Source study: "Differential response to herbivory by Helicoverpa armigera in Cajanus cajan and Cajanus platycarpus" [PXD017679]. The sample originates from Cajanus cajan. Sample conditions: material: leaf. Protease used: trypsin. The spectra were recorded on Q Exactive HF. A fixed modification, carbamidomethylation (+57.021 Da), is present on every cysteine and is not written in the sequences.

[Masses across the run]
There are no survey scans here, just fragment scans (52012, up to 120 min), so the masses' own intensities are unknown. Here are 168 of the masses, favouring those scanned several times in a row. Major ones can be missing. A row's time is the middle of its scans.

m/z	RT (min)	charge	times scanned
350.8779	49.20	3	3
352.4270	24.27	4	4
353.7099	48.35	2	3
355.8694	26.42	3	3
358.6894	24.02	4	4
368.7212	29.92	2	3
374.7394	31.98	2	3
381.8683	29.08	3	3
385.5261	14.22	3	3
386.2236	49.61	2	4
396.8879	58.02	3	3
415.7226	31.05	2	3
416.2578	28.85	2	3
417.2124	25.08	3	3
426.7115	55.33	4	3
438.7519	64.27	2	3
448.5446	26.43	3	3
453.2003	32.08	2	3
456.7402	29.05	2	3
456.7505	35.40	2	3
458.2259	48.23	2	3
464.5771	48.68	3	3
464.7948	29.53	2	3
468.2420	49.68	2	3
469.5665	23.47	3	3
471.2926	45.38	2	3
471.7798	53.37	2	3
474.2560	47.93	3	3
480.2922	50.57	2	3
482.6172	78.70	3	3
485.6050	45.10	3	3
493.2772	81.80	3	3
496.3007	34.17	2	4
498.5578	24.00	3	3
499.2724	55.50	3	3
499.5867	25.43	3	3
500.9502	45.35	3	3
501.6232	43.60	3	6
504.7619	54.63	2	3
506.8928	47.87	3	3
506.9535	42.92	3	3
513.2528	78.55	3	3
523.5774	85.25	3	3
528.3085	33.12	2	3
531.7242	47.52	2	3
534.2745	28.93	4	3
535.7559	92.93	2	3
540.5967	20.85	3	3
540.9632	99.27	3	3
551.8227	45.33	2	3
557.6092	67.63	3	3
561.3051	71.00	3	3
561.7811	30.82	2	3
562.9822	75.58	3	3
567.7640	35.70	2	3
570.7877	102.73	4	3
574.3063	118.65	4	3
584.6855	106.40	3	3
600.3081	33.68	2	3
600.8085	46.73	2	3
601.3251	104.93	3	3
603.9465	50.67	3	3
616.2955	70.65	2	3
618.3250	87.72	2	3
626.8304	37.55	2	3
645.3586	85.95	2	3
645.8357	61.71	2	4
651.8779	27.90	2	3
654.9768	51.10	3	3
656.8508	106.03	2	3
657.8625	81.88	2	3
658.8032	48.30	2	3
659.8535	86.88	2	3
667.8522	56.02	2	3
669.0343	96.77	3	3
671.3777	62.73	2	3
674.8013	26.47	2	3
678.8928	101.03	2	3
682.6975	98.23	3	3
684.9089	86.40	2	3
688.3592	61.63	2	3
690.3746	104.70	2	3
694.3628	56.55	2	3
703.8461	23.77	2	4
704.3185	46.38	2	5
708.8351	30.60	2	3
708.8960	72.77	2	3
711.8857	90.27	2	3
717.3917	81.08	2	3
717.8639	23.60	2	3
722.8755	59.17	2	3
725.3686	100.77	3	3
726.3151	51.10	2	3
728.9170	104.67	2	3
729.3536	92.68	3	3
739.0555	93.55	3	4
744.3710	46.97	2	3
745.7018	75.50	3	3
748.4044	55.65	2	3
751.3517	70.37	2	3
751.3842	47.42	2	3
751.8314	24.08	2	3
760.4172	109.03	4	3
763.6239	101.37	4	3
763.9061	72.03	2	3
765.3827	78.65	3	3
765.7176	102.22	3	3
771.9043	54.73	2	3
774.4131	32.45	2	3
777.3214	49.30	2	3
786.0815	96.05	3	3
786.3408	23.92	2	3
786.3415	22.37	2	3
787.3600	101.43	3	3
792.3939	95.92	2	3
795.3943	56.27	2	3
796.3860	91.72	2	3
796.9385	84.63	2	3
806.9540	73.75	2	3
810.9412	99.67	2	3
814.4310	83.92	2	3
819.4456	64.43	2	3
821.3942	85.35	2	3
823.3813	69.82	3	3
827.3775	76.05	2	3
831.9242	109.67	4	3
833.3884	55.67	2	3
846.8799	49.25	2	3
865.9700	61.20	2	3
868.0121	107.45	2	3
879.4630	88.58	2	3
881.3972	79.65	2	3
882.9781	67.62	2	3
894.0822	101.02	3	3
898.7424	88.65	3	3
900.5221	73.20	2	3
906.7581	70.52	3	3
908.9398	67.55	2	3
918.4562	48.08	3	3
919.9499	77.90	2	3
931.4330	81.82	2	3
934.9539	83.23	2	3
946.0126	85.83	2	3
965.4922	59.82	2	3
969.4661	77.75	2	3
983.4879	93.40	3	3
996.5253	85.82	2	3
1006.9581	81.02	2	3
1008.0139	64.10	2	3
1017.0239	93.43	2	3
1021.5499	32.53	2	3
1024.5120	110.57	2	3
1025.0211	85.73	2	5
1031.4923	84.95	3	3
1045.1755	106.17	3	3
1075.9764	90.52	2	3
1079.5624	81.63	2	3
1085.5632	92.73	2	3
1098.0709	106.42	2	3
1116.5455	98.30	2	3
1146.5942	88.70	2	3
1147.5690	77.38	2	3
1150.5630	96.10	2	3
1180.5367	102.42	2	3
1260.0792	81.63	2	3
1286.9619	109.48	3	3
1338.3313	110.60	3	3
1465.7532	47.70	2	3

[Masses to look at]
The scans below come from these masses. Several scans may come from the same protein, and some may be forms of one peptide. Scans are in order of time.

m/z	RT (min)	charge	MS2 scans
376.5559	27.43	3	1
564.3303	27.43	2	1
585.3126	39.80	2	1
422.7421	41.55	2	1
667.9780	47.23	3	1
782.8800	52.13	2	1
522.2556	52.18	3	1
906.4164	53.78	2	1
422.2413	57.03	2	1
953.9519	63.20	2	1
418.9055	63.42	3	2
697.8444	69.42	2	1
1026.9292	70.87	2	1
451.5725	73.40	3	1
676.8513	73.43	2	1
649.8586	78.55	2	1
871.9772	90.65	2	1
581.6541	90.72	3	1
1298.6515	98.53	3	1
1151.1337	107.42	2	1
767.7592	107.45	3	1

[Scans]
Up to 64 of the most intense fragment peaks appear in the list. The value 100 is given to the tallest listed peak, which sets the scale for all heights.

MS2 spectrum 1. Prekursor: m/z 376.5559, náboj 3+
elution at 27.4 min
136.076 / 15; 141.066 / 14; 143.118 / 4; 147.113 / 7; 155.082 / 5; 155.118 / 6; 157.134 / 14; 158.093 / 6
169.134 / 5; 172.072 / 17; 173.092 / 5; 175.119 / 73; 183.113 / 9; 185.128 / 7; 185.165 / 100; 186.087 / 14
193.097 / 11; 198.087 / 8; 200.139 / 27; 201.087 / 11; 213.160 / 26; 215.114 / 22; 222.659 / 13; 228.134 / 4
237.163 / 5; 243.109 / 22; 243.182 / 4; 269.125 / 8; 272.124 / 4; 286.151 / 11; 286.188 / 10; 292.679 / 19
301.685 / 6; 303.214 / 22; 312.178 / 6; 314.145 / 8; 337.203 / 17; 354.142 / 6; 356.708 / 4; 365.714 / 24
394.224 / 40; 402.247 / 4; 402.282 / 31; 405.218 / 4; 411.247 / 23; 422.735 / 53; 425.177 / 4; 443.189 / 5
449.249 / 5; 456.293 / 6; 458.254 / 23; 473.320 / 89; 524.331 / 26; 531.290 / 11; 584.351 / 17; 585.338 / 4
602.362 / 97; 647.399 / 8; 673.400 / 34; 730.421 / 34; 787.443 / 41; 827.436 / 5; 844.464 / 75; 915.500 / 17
Putative peptide: VLAGGGAEAVKR
Estimated probability: 99%
Assigned peaks: 157.134 -> int LA-CO, 158.093 -> y1-NH3, 172.072 -> int GGG, 173.092 -> int AE-CO, 175.119 -> y1, 185.128 -> int LA, 185.165 -> a2, 186.087 -> int AGG, 201.087 -> int AE, 213.160 -> b2, 237.163 -> y4++, 243.109 -> int AGGG, 272.124 -> int AEA, 286.188 -> y2-NH3, 292.679 -> y5-H2O++, 301.685 -> y5++, 303.214 -> y2, 337.203 -> y6++, 356.708 -> y7-H2O++, 365.714 -> y7++, 394.224 -> y8++, 402.282 -> y3, 422.735 -> y9++, 449.249 -> y10-H2O++, 456.293 -> y4-NH3, 458.254 -> y10++, 473.320 -> y4, 584.351 -> y5-H2O, 585.338 -> y5-NH3, 602.362 -> y5, 673.400 -> y6, 730.421 -> y7, 787.443 -> y8, 827.436 -> y9-NH3, 844.464 -> y9, 915.500 -> y10

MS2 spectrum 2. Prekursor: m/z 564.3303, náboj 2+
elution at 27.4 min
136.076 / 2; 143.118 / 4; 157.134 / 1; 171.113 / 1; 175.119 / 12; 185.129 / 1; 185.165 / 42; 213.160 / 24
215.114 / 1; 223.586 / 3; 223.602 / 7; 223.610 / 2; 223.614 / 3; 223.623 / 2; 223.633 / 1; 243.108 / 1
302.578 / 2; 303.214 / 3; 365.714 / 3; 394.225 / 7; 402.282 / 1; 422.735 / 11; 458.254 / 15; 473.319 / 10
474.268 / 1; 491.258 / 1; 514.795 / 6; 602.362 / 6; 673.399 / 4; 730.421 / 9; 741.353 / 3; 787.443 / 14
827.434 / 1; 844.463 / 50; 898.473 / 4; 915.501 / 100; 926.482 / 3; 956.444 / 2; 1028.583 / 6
The same neutral mass as scan 1, in a different charge state and at about the same time. Shared peaks include scan 1's y7, y7++, y8, y8++, y9, y9++, y10 and y10++.
Putative peptide: VLAGGGAEAVKR
Estimated probability: 99%
Assigned peaks: 143.118 -> int AV-CO, 157.134 -> int LA-CO, 171.113 -> int AV, 175.119 -> y1, 185.129 -> int LA, 185.165 -> a2, 213.160 -> b2, 243.108 -> int AGGG, 303.214 -> y2, 365.714 -> y7++, 394.225 -> y8++, 402.282 -> y3, 422.735 -> y9++, 458.254 -> y10++, 473.319 -> y4, 514.795 -> y11++, 602.362 -> y5, 673.399 -> y6, 730.421 -> y7, 787.443 -> y8, 827.434 -> y9-NH3, 844.463 -> y9, 898.473 -> y10-NH3, 915.501 -> y10, 1028.583 -> y11

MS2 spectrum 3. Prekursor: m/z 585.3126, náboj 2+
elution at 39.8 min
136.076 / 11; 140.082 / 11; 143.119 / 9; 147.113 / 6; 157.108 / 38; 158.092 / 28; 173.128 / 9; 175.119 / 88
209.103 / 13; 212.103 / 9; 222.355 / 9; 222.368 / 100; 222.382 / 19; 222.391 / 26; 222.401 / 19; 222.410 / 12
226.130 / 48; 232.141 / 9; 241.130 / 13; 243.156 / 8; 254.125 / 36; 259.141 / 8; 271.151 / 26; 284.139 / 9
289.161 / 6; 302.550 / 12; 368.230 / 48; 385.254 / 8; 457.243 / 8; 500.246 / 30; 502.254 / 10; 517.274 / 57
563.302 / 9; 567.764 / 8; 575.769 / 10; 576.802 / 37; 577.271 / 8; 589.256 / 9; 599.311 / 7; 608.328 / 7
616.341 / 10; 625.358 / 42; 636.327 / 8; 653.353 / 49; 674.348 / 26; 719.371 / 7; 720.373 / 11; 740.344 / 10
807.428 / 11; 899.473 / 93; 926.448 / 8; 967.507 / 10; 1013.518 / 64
Putative peptide: RNPWVPGSTR
Estimated probability: 99%
Assigned peaks: 157.108 -> y1-H2O, 158.092 -> y1-NH3, 175.119 -> y1, 212.103 -> int NP, 243.156 -> a2, 254.125 -> b2-NH3, 259.141 -> y5++, 271.151 -> b2, 284.139 -> int PW, 500.246 -> y5-NH3, 517.274 -> y5, 576.802 -> prec-NH3++, 599.311 -> y6-NH3, 616.341 -> y6, 625.358 -> a5, 636.327 -> b5-NH3, 653.353 -> b5, 807.428 -> b7, 899.473 -> y8, 1013.518 -> y9

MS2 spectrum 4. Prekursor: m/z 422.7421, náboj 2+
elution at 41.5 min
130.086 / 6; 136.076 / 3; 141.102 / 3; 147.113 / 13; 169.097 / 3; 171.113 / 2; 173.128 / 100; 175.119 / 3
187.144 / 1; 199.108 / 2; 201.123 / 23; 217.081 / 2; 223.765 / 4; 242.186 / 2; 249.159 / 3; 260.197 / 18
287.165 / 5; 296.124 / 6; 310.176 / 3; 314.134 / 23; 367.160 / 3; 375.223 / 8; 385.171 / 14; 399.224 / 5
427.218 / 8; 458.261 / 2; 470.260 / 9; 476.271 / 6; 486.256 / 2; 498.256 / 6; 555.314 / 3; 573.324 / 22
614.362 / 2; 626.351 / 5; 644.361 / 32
Putative peptide: SIAPTDLK
Estimated probability: 99%
Assigned peaks: 130.086 -> y1-NH3, 141.102 -> int AP-CO, 147.113 -> y1, 169.097 -> int AP, 171.113 -> int PT-CO, 173.128 -> a2, 199.108 -> int PT, 201.123 -> b2, 217.081 -> int TD, 242.186 -> y2-H2O, 260.197 -> y2, 287.165 -> y5++, 296.124 -> int PTD-H2O, 314.134 -> int PTD, 375.223 -> y3, 385.171 -> int APTD, 427.218 -> int PTDL, 458.261 -> y4-H2O, 470.260 -> b5, 476.271 -> y4, 555.314 -> y5-H2O, 573.324 -> y5, 626.351 -> y6-H2O, 644.361 -> y6

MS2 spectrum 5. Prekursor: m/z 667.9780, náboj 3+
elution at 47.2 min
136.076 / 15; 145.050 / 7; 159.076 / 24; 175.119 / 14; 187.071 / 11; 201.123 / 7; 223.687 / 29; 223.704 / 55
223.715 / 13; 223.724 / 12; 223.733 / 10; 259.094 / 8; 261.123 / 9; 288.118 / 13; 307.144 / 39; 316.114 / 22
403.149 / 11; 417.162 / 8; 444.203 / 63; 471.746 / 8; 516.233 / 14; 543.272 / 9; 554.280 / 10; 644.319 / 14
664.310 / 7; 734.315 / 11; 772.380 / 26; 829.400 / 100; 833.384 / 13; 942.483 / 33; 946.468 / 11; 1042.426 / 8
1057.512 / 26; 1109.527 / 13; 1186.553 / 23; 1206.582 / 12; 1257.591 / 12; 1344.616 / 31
Putative peptide: AATGEEVSAEDLGGATVHCK
Estimated probability: 99%
Assigned peaks: 159.076 -> int TG, 187.071 -> int GE, 201.123 -> int TV, 259.094 -> int EE, 288.118 -> int TGE, 307.144 -> y2, 316.114 -> int GEE, 403.149 -> int SAED, 417.162 -> int TGEE, 444.203 -> y3, 471.746 -> y9++, 543.272 -> y4, 644.319 -> y5, 772.380 -> y7, 829.400 -> y8, 942.483 -> y9, 1042.426 -> b11-H2O, 1057.512 -> y10, 1186.553 -> y11, 1257.591 -> y12, 1344.616 -> y13

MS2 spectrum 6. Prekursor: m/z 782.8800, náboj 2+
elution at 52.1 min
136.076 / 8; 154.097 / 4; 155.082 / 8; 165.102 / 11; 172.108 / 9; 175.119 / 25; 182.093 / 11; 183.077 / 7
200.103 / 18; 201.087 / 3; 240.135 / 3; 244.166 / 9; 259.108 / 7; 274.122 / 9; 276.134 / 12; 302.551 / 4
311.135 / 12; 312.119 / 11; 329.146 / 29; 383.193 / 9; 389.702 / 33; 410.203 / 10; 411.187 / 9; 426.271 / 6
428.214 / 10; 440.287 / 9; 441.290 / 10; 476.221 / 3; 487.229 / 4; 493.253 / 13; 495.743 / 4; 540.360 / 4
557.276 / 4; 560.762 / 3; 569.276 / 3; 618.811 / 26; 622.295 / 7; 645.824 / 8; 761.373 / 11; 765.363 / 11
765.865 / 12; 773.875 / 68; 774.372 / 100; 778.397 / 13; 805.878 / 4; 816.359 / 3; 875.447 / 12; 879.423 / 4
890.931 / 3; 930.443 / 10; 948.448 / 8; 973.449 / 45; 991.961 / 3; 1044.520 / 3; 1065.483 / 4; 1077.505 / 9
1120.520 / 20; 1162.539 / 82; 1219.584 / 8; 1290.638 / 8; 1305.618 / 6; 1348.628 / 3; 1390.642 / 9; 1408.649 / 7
Putative peptide: QAEVFPDRENFGR
Estimated probability: 99%
Assigned peaks: 172.108 -> a2, 175.119 -> y1, 182.093 -> b2-H2O, 183.077 -> b2-NH3, 200.103 -> b2, 201.087 -> int AE, 311.135 -> b3-H2O, 312.119 -> b3-NH3, 329.146 -> b3, 389.702 -> y6++, 410.203 -> b4-H2O, 411.187 -> b4-NH3, 428.214 -> b4, 476.221 -> y4-NH3, 487.229 -> y8-NH3++, 493.253 -> y4, 495.743 -> y8++, 557.276 -> b5-H2O, 560.762 -> y9-NH3++, 569.276 -> y9++, 618.811 -> y10++, 622.295 -> y5, 761.373 -> y6-NH3, 773.875 -> prec-H2O++, 774.372 -> prec-NH3++, 778.397 -> y6, 973.449 -> y8-NH3, 1120.520 -> y9-NH3, 1219.584 -> y10-NH3, 1348.628 -> y11-NH3, 1390.642 -> b12

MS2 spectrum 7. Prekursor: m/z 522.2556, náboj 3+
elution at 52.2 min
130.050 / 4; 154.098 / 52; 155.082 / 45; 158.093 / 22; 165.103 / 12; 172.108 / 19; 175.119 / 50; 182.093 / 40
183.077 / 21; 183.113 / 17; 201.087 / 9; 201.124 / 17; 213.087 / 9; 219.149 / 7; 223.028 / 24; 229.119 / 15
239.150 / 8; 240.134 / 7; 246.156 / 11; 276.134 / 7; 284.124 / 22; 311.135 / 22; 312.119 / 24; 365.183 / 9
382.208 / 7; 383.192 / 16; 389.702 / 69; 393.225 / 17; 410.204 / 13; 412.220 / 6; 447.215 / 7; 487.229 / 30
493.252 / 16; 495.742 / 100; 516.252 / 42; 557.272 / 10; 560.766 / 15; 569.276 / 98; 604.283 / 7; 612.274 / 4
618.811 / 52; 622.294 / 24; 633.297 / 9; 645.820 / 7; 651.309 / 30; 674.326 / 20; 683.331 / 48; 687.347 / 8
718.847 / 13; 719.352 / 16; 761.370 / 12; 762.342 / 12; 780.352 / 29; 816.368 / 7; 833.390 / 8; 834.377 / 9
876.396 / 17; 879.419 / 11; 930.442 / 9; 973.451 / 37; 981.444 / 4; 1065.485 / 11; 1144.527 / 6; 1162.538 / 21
Same neutral mass as scan 6, in a different charge state and at about the same time. Recurring here: scan 6's y1, y4, y5, y6++, y8++, y9++ and y10++.
Putative peptide: QAEVFPDRENFGR
Estimated probability: 99%
Assigned peaks: 158.093 -> y1-NH3, 172.108 -> a2, 175.119 -> y1, 182.093 -> b2-H2O, 183.077 -> b2-NH3, 201.087 -> int AE, 201.124 -> int EV-CO, 213.087 -> int PD, 229.119 -> int EV, 311.135 -> b3-H2O, 312.119 -> b3-NH3, 389.702 -> y6++, 410.204 -> b4-H2O, 447.215 -> y7++, 487.229 -> y8-NH3++, 493.252 -> y4, 495.742 -> y8++, 516.252 -> prec-H2O+++, 557.272 -> b5-H2O, 560.766 -> y9-NH3++, 569.276 -> y9++, 604.283 -> y5-H2O, 612.274 -> int PDREN, 618.811 -> y10++, 622.294 -> y5, 674.326 -> y11-H2O++, 683.331 -> y11++, 718.847 -> y12++, 719.352 -> y12++ isotope, 761.370 -> y6-NH3, 876.396 -> y7-NH3, 973.451 -> y8-NH3

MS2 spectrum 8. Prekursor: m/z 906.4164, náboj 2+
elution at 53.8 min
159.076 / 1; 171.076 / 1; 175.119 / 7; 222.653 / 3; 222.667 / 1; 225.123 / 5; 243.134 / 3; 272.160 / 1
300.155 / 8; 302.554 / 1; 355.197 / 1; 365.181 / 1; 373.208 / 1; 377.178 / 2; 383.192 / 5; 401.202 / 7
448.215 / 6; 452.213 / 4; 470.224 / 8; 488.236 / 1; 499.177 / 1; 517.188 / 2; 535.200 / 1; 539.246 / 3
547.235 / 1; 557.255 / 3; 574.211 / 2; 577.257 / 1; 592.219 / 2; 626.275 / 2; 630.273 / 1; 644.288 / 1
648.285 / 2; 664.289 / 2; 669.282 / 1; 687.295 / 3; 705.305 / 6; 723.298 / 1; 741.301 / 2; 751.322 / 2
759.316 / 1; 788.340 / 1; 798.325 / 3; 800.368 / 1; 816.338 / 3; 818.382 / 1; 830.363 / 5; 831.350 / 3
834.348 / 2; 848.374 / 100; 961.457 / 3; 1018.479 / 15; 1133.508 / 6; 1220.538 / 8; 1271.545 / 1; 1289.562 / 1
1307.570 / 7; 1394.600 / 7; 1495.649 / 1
Putative peptide: no peptide assigned

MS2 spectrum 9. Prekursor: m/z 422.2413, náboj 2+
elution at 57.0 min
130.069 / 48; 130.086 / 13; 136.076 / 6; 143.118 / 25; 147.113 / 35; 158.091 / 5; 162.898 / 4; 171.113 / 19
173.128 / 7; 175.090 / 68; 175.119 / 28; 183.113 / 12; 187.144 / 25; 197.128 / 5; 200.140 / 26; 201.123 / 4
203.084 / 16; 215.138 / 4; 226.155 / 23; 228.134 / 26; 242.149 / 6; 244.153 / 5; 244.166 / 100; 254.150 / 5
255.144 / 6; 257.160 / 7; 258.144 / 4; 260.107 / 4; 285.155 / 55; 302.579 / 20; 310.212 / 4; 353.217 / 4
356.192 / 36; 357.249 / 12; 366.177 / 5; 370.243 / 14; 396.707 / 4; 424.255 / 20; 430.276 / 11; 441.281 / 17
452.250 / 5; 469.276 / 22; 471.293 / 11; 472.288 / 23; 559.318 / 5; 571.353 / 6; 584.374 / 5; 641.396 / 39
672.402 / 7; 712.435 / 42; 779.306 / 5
Putative peptide: MAGLNIPK
Estimated probability: 99%
Assigned peaks: 130.086 -> y1-NH3, 147.113 -> y1, 175.090 -> a2, 203.084 -> b2, 226.155 -> y2-H2O, 242.149 -> int AGL, 244.166 -> y2, 260.107 -> b3, 285.155 -> int GLN, 356.192 -> int AGLN, 357.249 -> y3, 471.293 -> y4, 584.374 -> y5, 641.396 -> y6, 712.435 -> y7

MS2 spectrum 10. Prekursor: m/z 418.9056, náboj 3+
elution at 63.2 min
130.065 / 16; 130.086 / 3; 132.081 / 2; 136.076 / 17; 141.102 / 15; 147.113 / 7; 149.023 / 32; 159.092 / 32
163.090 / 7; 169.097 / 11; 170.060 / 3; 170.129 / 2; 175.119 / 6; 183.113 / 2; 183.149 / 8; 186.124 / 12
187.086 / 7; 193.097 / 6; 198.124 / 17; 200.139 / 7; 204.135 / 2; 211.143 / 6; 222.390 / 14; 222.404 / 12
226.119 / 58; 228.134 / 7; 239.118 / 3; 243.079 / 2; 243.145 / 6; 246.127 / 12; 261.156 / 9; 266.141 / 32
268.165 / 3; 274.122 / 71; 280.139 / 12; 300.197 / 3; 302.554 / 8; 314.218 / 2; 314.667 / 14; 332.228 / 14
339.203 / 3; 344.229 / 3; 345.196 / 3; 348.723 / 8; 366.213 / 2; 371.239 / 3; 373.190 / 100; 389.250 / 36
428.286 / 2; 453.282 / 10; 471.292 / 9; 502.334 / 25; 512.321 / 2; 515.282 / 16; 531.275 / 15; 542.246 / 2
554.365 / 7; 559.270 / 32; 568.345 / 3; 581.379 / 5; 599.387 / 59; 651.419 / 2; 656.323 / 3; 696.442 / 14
Putative peptide: no peptide assigned

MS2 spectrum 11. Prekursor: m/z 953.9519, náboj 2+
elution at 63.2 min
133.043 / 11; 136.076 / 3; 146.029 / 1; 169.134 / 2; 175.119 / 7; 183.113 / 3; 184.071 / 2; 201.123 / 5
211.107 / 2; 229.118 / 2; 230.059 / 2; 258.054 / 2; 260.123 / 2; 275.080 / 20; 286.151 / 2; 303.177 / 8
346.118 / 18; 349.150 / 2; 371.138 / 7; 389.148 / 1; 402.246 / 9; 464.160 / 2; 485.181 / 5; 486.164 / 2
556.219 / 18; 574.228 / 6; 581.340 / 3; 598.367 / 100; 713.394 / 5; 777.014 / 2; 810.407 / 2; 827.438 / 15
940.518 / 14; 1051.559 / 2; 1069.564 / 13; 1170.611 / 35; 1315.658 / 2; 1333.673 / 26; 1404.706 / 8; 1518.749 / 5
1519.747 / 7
Putative peptide: EVCNAYTELNDPVVQR
Estimated probability: 99%
Assigned peaks: 133.043 -> imm. C(cam), 136.076 -> imm. Y, 175.119 -> y1, 201.123 -> a2, 211.107 -> b2-H2O, 229.118 -> b2, 275.080 -> int CN, 286.151 -> y2-NH3, 303.177 -> y2, 346.118 -> int CNA, 349.150 -> int NAY, 371.138 -> b3-H2O, 389.148 -> b3, 402.246 -> y3, 485.181 -> b4-H2O, 486.164 -> b4-NH3, 556.219 -> b5-H2O, 574.228 -> b5, 581.340 -> y5-NH3, 598.367 -> y5, 713.394 -> y6, 810.407 -> y7-NH3, 827.438 -> y7, 940.518 -> y8, 1051.559 -> y9-H2O, 1069.564 -> y9, 1170.611 -> y10, 1315.658 -> y11-H2O, 1333.673 -> y11, 1404.706 -> y12, 1518.749 -> y13, 1519.747 -> y13 isotope

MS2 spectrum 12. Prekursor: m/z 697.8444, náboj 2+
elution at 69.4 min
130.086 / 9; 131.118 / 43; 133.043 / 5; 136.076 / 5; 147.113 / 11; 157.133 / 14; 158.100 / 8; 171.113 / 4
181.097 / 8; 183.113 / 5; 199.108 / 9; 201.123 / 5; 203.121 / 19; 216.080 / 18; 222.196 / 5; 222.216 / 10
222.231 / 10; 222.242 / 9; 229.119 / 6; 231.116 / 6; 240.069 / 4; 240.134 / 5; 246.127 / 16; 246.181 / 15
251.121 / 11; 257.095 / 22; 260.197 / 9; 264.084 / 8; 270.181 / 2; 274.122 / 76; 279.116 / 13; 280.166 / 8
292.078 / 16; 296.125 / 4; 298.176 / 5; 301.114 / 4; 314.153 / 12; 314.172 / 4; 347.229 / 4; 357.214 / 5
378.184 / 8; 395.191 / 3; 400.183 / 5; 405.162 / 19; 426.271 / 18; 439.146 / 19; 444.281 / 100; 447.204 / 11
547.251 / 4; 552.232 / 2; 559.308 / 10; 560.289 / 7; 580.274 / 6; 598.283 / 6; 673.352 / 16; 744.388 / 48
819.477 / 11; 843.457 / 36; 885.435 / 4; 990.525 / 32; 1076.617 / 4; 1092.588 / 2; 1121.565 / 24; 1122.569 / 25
Putative peptide: LCMFVANDPTVK
Estimated probability: 99%
Assigned peaks: 130.086 -> y1-NH3, 133.043 -> imm. C(cam), 147.113 -> y1, 171.113 -> int VA, 181.097 -> int PT-H2O, 183.113 -> int TV-H2O, 199.108 -> int PT, 201.123 -> int TV, 246.127 -> a2, 246.181 -> y2, 251.121 -> int MF-CO, 264.084 -> int CM-CO, 274.122 -> b2, 279.116 -> int MF, 280.166 -> int PTV-H2O, 292.078 -> int CM, 298.176 -> int PTV, 301.114 -> int AND, 347.229 -> y3, 378.184 -> int MFV, 400.183 -> int VAND, 405.162 -> b3, 426.271 -> y4-H2O, 439.146 -> int CMF, 444.281 -> y4, 552.232 -> b4, 559.308 -> y5, 673.352 -> y6, 744.388 -> y7, 843.457 -> y8, 990.525 -> y9, 1121.565 -> y10, 1122.569 -> y10 isotope

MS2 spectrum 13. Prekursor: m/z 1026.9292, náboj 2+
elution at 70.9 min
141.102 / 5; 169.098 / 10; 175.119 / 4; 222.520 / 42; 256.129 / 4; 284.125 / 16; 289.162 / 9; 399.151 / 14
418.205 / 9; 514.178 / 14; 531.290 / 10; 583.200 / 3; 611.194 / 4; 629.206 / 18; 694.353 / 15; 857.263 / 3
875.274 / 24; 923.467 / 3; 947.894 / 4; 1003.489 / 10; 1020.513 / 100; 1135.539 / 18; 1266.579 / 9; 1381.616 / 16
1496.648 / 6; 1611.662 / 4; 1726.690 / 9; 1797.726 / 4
Putative peptide: SAPADDDDMDPTQYLENR
Estimated probability: 99%
Assigned peaks: 141.102 -> int AP-CO, 169.098 -> int AP, 175.119 -> y1, 256.129 -> b3, 284.125 -> int PAD, 289.162 -> y2, 399.151 -> int PADD, 418.205 -> y3, 514.178 -> int PADDD, 531.290 -> y4, 629.206 -> int PADDDD, 694.353 -> y5, 923.467 -> y7, 947.894 -> y16++, 1003.489 -> y8-NH3, 1020.513 -> y8, 1135.539 -> y9, 1266.579 -> y10, 1381.616 -> y11, 1496.648 -> y12, 1611.662 -> y13, 1726.690 -> y14, 1797.726 -> y15

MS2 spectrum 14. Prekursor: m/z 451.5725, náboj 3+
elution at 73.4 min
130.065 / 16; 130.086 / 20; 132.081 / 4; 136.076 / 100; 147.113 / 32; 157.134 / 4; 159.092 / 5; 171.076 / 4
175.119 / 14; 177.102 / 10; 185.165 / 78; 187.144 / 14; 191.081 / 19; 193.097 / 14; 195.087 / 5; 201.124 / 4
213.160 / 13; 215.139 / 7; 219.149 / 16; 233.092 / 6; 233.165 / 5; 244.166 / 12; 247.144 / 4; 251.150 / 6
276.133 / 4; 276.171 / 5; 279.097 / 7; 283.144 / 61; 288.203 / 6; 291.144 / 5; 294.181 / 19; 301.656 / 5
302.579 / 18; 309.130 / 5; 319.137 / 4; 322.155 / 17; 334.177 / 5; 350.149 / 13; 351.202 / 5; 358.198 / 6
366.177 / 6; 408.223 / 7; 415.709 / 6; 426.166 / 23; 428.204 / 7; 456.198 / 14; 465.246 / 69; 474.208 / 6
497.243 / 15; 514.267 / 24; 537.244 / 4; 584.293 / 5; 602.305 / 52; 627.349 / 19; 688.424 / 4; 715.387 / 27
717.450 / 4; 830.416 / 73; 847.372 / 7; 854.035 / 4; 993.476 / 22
Putative peptide: LVFYDLHGGGFK
Estimated probability: 99%
Assigned peaks: 130.086 -> y1-NH3, 136.076 -> imm. Y, 147.113 -> y1, 185.165 -> a2, 195.087 -> int HG, 213.160 -> b2, 219.149 -> int VF-CO, 247.144 -> int VF, 251.150 -> int LH, 276.171 -> y2-H2O, 279.097 -> int YD, 294.181 -> y2, 301.656 -> y6++, 309.130 -> int HGGG, 319.137 -> int GGGF, 334.177 -> y3-NH3, 351.202 -> y3, 358.198 -> y7++, 366.177 -> int DLH, 408.223 -> y4, 415.709 -> y8++, 426.166 -> int FYD, 465.246 -> y5, 497.243 -> y9++, 602.305 -> y6, 715.387 -> y7, 830.416 -> y8, 993.476 -> y9

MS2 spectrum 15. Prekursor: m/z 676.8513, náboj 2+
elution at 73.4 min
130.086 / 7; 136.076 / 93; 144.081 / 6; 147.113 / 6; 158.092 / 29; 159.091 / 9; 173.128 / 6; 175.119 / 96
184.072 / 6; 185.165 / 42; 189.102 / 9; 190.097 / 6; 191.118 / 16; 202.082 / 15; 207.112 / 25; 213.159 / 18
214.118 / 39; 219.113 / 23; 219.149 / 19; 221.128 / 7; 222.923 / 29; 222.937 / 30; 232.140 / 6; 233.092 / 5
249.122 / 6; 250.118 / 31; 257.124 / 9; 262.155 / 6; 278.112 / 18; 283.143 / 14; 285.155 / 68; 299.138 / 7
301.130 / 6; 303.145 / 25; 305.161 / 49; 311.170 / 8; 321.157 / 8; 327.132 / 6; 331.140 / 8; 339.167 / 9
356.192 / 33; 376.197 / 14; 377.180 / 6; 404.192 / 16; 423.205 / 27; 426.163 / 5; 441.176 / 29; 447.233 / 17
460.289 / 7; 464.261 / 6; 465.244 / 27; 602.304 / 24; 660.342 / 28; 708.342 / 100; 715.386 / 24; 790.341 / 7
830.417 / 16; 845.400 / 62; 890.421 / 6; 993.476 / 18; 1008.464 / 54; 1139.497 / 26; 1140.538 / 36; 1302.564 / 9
The same neutral mass as scan 14, in a different charge state and at about the same time. The peaks in common include scan 14's b2, y1, y5, y6, y7, y8 and y9.
Putative peptide: LVFYDLHGGGFK
Estimated probability: 99%
Assigned peaks: 130.086 -> y1-NH3, 136.076 -> imm. Y, 147.113 -> y1, 185.165 -> a2, 213.159 -> b2, 426.163 -> int FYD, 465.244 -> y5, 602.304 -> y6, 715.386 -> y7, 830.417 -> y8, 993.476 -> y9, 1140.538 -> y10
Another precursor seems to contribute: GGSFVNYYMYHGGTNFGR/3 at m/z 676.30, with 175.119 -> y1, 202.082 -> b3, 232.140 -> y2, 708.342 -> y7, 845.400 -> y8, 1008.464 -> y9, 1139.497 -> y10, 1302.564 -> y11

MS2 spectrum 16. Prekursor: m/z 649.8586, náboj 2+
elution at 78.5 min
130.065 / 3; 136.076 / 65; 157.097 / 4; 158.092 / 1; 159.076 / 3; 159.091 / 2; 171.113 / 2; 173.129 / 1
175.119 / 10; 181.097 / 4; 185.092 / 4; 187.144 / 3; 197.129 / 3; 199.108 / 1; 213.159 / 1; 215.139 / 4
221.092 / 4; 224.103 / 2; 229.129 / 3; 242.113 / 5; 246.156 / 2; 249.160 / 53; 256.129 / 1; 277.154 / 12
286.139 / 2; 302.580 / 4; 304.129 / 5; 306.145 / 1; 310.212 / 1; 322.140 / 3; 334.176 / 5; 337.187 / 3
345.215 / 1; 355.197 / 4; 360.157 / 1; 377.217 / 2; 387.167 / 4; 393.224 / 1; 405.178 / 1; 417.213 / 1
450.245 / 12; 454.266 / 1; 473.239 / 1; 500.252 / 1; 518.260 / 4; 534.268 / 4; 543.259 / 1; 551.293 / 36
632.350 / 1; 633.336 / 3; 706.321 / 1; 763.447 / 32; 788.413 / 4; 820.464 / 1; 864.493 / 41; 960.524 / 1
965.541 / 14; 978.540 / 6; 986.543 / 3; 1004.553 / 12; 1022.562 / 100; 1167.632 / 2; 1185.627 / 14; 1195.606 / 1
Putative peptide: LYGTTLVTGFAR
Estimated probability: 99%
Assigned peaks: 136.076 -> imm. Y, 158.092 -> y1-NH3, 159.076 -> int GT, 175.119 -> y1, 187.144 -> int TL-CO, 197.129 -> int TL-H2O, 213.159 -> int LV, 215.139 -> int TL, 221.092 -> int YG, 229.129 -> y2-NH3, 246.156 -> y2, 249.160 -> a2, 277.154 -> b2, 304.129 -> int YGT-H2O, 306.145 -> int TGF, 322.140 -> int YGT, 334.176 -> b3, 393.224 -> y3, 417.213 -> b4-H2O, 450.245 -> y4, 518.260 -> b5-H2O, 534.268 -> y5-NH3, 551.293 -> y5, 632.350 -> y6-H2O, 633.336 -> y6-NH3, 763.447 -> y7, 864.493 -> y8, 965.541 -> y9, 1004.553 -> y10-H2O, 1022.562 -> y10, 1185.627 -> y11

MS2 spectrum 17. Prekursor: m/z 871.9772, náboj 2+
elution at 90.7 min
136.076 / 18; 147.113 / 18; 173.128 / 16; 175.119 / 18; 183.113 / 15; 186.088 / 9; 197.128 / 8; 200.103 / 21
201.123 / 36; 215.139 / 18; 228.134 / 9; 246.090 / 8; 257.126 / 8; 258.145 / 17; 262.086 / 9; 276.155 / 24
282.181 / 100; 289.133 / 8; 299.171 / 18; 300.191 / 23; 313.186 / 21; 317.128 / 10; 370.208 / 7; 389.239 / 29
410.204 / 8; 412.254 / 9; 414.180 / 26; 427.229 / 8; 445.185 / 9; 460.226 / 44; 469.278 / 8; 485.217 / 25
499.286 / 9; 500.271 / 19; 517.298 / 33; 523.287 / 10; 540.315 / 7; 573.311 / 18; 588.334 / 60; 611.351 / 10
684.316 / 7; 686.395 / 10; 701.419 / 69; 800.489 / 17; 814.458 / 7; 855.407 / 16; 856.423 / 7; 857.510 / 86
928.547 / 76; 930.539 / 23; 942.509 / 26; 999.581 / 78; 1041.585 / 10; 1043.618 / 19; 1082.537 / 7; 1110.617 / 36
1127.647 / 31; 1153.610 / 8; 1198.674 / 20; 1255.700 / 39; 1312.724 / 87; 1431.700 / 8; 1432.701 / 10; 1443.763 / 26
Putative peptide: ISVMGGAQAAGVLAQIEK
Estimated probability: 99%
Assigned peaks: 147.113 -> y1, 173.128 -> a2, 183.113 -> b2-H2O, 186.088 -> int GGA, 200.103 -> int AQ, 201.123 -> b2, 228.134 -> int AGV, 246.090 -> int MGG, 257.126 -> int GAQ, 258.145 -> y2-H2O, 276.155 -> y2, 282.181 -> b3-H2O, 299.171 -> int AAGV, 300.191 -> b3, 313.186 -> int LAQ, 317.128 -> int MGGA, 389.239 -> y3, 412.254 -> int VLAQ, 499.286 -> y4-H2O, 500.271 -> y4-NH3, 517.298 -> y4, 588.334 -> y5, 701.419 -> y6, 800.489 -> y7, 857.510 -> y8, 928.547 -> y9, 999.581 -> y10, 1110.617 -> y11-NH3, 1127.647 -> y11, 1198.674 -> y12, 1255.700 -> y13, 1312.724 -> y14, 1443.763 -> y15
Another precursor seems to contribute: GRDNVGQQINVTCEVQQLLGNNR/3 at m/z 871.44, with 175.119 -> y1, 460.226 -> y4, 573.311 -> y5, 686.395 -> y6, 814.458 -> y7, 855.407 -> b8, 942.509 -> y8, 1041.585 -> y9, 1082.537 -> b10, 1431.700 -> y12

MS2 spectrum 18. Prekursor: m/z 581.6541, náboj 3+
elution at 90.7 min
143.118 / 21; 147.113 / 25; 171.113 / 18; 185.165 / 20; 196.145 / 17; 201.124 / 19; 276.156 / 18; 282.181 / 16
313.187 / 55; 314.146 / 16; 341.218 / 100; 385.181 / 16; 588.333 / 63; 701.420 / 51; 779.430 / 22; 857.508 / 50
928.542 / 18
The same neutral mass as scan 17, at another charge and at about the same time. Recurring here: scan 17's b2, y1, y2, y5, y6, y8 and y9.
Putative peptide: ISVMGGAQAAGVLAQIEK
Estimated probability: 90%
Assigned peaks: 147.113 -> y1, 201.124 -> b2, 276.156 -> y2, 282.181 -> b3-H2O, 313.187 -> int LAQ, 314.146 -> int GGAQ, 341.218 -> int AGVL, 588.333 -> y5, 701.420 -> y6, 857.508 -> y8, 928.542 -> y9

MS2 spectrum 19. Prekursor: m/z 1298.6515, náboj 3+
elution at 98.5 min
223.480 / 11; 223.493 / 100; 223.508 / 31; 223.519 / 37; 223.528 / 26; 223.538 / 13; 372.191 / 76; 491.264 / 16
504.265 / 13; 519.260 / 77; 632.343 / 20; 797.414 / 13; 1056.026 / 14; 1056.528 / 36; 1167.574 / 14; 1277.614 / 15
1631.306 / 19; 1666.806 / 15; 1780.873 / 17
Putative peptide: no reliable match

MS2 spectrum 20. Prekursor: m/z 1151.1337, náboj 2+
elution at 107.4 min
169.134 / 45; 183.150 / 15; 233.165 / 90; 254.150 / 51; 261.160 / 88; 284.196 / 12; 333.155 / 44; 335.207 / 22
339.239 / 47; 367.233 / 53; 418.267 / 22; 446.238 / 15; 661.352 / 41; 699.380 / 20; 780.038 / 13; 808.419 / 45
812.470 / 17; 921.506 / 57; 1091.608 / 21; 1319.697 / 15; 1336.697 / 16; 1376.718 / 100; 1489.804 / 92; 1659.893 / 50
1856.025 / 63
Putative peptide: IFGQPVGIIGNNGILFNESALK
Estimated probability: 99%
Assigned peaks: 233.165 -> a2, 254.150 -> int PVG, 261.160 -> b2, 284.196 -> int GII, 333.155 -> int FGQ, 367.233 -> int PVGI, 418.267 -> y4, 446.238 -> b4, 661.352 -> y6, 699.380 -> b7, 808.419 -> y7, 812.470 -> b8, 921.506 -> y8, 1091.608 -> y10, 1319.697 -> y12, 1376.718 -> y13, 1489.804 -> y14, 1659.893 -> y16, 1856.025 -> y18

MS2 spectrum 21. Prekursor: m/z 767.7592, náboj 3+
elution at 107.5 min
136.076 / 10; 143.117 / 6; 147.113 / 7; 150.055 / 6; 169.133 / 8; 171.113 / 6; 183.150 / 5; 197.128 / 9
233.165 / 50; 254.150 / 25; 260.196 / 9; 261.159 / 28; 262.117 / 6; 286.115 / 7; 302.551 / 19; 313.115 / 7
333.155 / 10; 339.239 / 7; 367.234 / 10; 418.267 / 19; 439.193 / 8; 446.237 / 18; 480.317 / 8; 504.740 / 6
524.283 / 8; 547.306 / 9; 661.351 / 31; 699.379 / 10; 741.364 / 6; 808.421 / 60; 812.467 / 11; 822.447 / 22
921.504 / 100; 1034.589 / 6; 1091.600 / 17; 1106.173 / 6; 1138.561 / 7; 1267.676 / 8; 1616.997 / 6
Same neutral mass as scan 20, in a different charge state and at about the same time. The peaks in common include that scan's b4, b7, b8, y4, y6, y7, y8 and y10.
Putative peptide: IFGQPVGIIGNNGILFNESALK
Estimated probability: 99%
Assigned peaks: 143.117 -> int GI-CO, 147.113 -> y1, 169.133 -> int PV-CO, 171.113 -> int GI, 197.128 -> int PV, 233.165 -> a2, 254.150 -> int PVG, 260.196 -> y2, 261.159 -> b2, 262.117 -> int FN, 286.115 -> int GNN, 333.155 -> int FGQ, 367.234 -> int PVGI, 418.267 -> y4, 446.237 -> b4, 480.317 -> int PVGII, 547.306 -> y5, 661.351 -> y6, 699.379 -> b7, 808.421 -> y7, 812.467 -> b8, 921.504 -> y8, 1034.589 -> y9, 1091.600 -> y10, 1267.676 -> b13

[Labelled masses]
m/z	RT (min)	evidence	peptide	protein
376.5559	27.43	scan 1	VLAGGGAEAVKR	methylcrotonoyl-CoA carboxylase (A0A151QZ09)
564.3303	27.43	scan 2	VLAGGGAEAVKR	methylcrotonoyl-CoA carboxylase (A0A151QZ09)
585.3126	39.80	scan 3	RNPWVPGSTR	Lysine--tRNA ligase (A0A151SAQ9)
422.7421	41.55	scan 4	SIAPTDLK	methylcrotonoyl-CoA carboxylase (A0A151QZ09)
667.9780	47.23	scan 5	AATGEEVSAEDLGGATVHCK	methylcrotonoyl-CoA carboxylase (A0A151QZ09)
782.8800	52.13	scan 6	QAEVFPDRENFGR	methylcrotonoyl-CoA carboxylase (A0A151QZ09)
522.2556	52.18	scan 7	QAEVFPDRENFGR	methylcrotonoyl-CoA carboxylase (A0A151QZ09)
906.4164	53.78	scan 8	unknown	-
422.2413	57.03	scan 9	MAGLNIPK	Lysine--tRNA ligase (A0A151SAQ9)
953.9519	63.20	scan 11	EVCNAYTELNDPVVQR	Lysine--tRNA ligase (A0A151SAQ9)
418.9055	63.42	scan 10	unknown	-
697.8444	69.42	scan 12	LCMFVANDPTVK	methylcrotonoyl-CoA carboxylase (A0A151QZ09)
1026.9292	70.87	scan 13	SAPADDDDMDPTQYLENR	Lysine--tRNA ligase (A0A151SAQ9)
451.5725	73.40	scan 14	LVFYDLHGGGFK	Lysine--tRNA ligase (A0A151SAQ9)
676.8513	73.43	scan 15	LVFYDLHGGGFK	Lysine--tRNA ligase (A0A151SAQ9)
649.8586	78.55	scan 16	LYGTTLVTGFAR	methylcrotonoyl-CoA carboxylase (A0A151QZ09)
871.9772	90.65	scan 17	ISVMGGAQAAGVLAQIEK	methylcrotonoyl-CoA carboxylase (A0A151QZ09)
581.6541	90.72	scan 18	ISVMGGAQAAGVLAQIEK	methylcrotonoyl-CoA carboxylase (A0A151QZ09)
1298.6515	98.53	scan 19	unknown	-
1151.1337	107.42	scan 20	IFGQPVGIIGNNGILFNESALK	methylcrotonoyl-CoA carboxylase (A0A151QZ09)
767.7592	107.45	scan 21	IFGQPVGIIGNNGILFNESALK	methylcrotonoyl-CoA carboxylase (A0A151QZ09)

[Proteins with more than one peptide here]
- Scans 1, 2, 4, 5, 6, 7, 12, 16, 17, 18, 20 and 21: 8 peptides of methylcrotonoyl-CoA carboxylase (KK1_043445, A0A151QZ09). These scans cover residues 51-62, 117-128, 168-180, 236-255, 312-319, 343-376 and 463-480 of its 556 residues.
- Scans 3, 9, 11, 13, 14 and 15: 5 peptides of Lysine--tRNA ligase (KK1_026250, A0A151SAQ9). These scans cover residues 56-73, 135-146, 223-232, 423-430 and 512-527 of its 616 residues.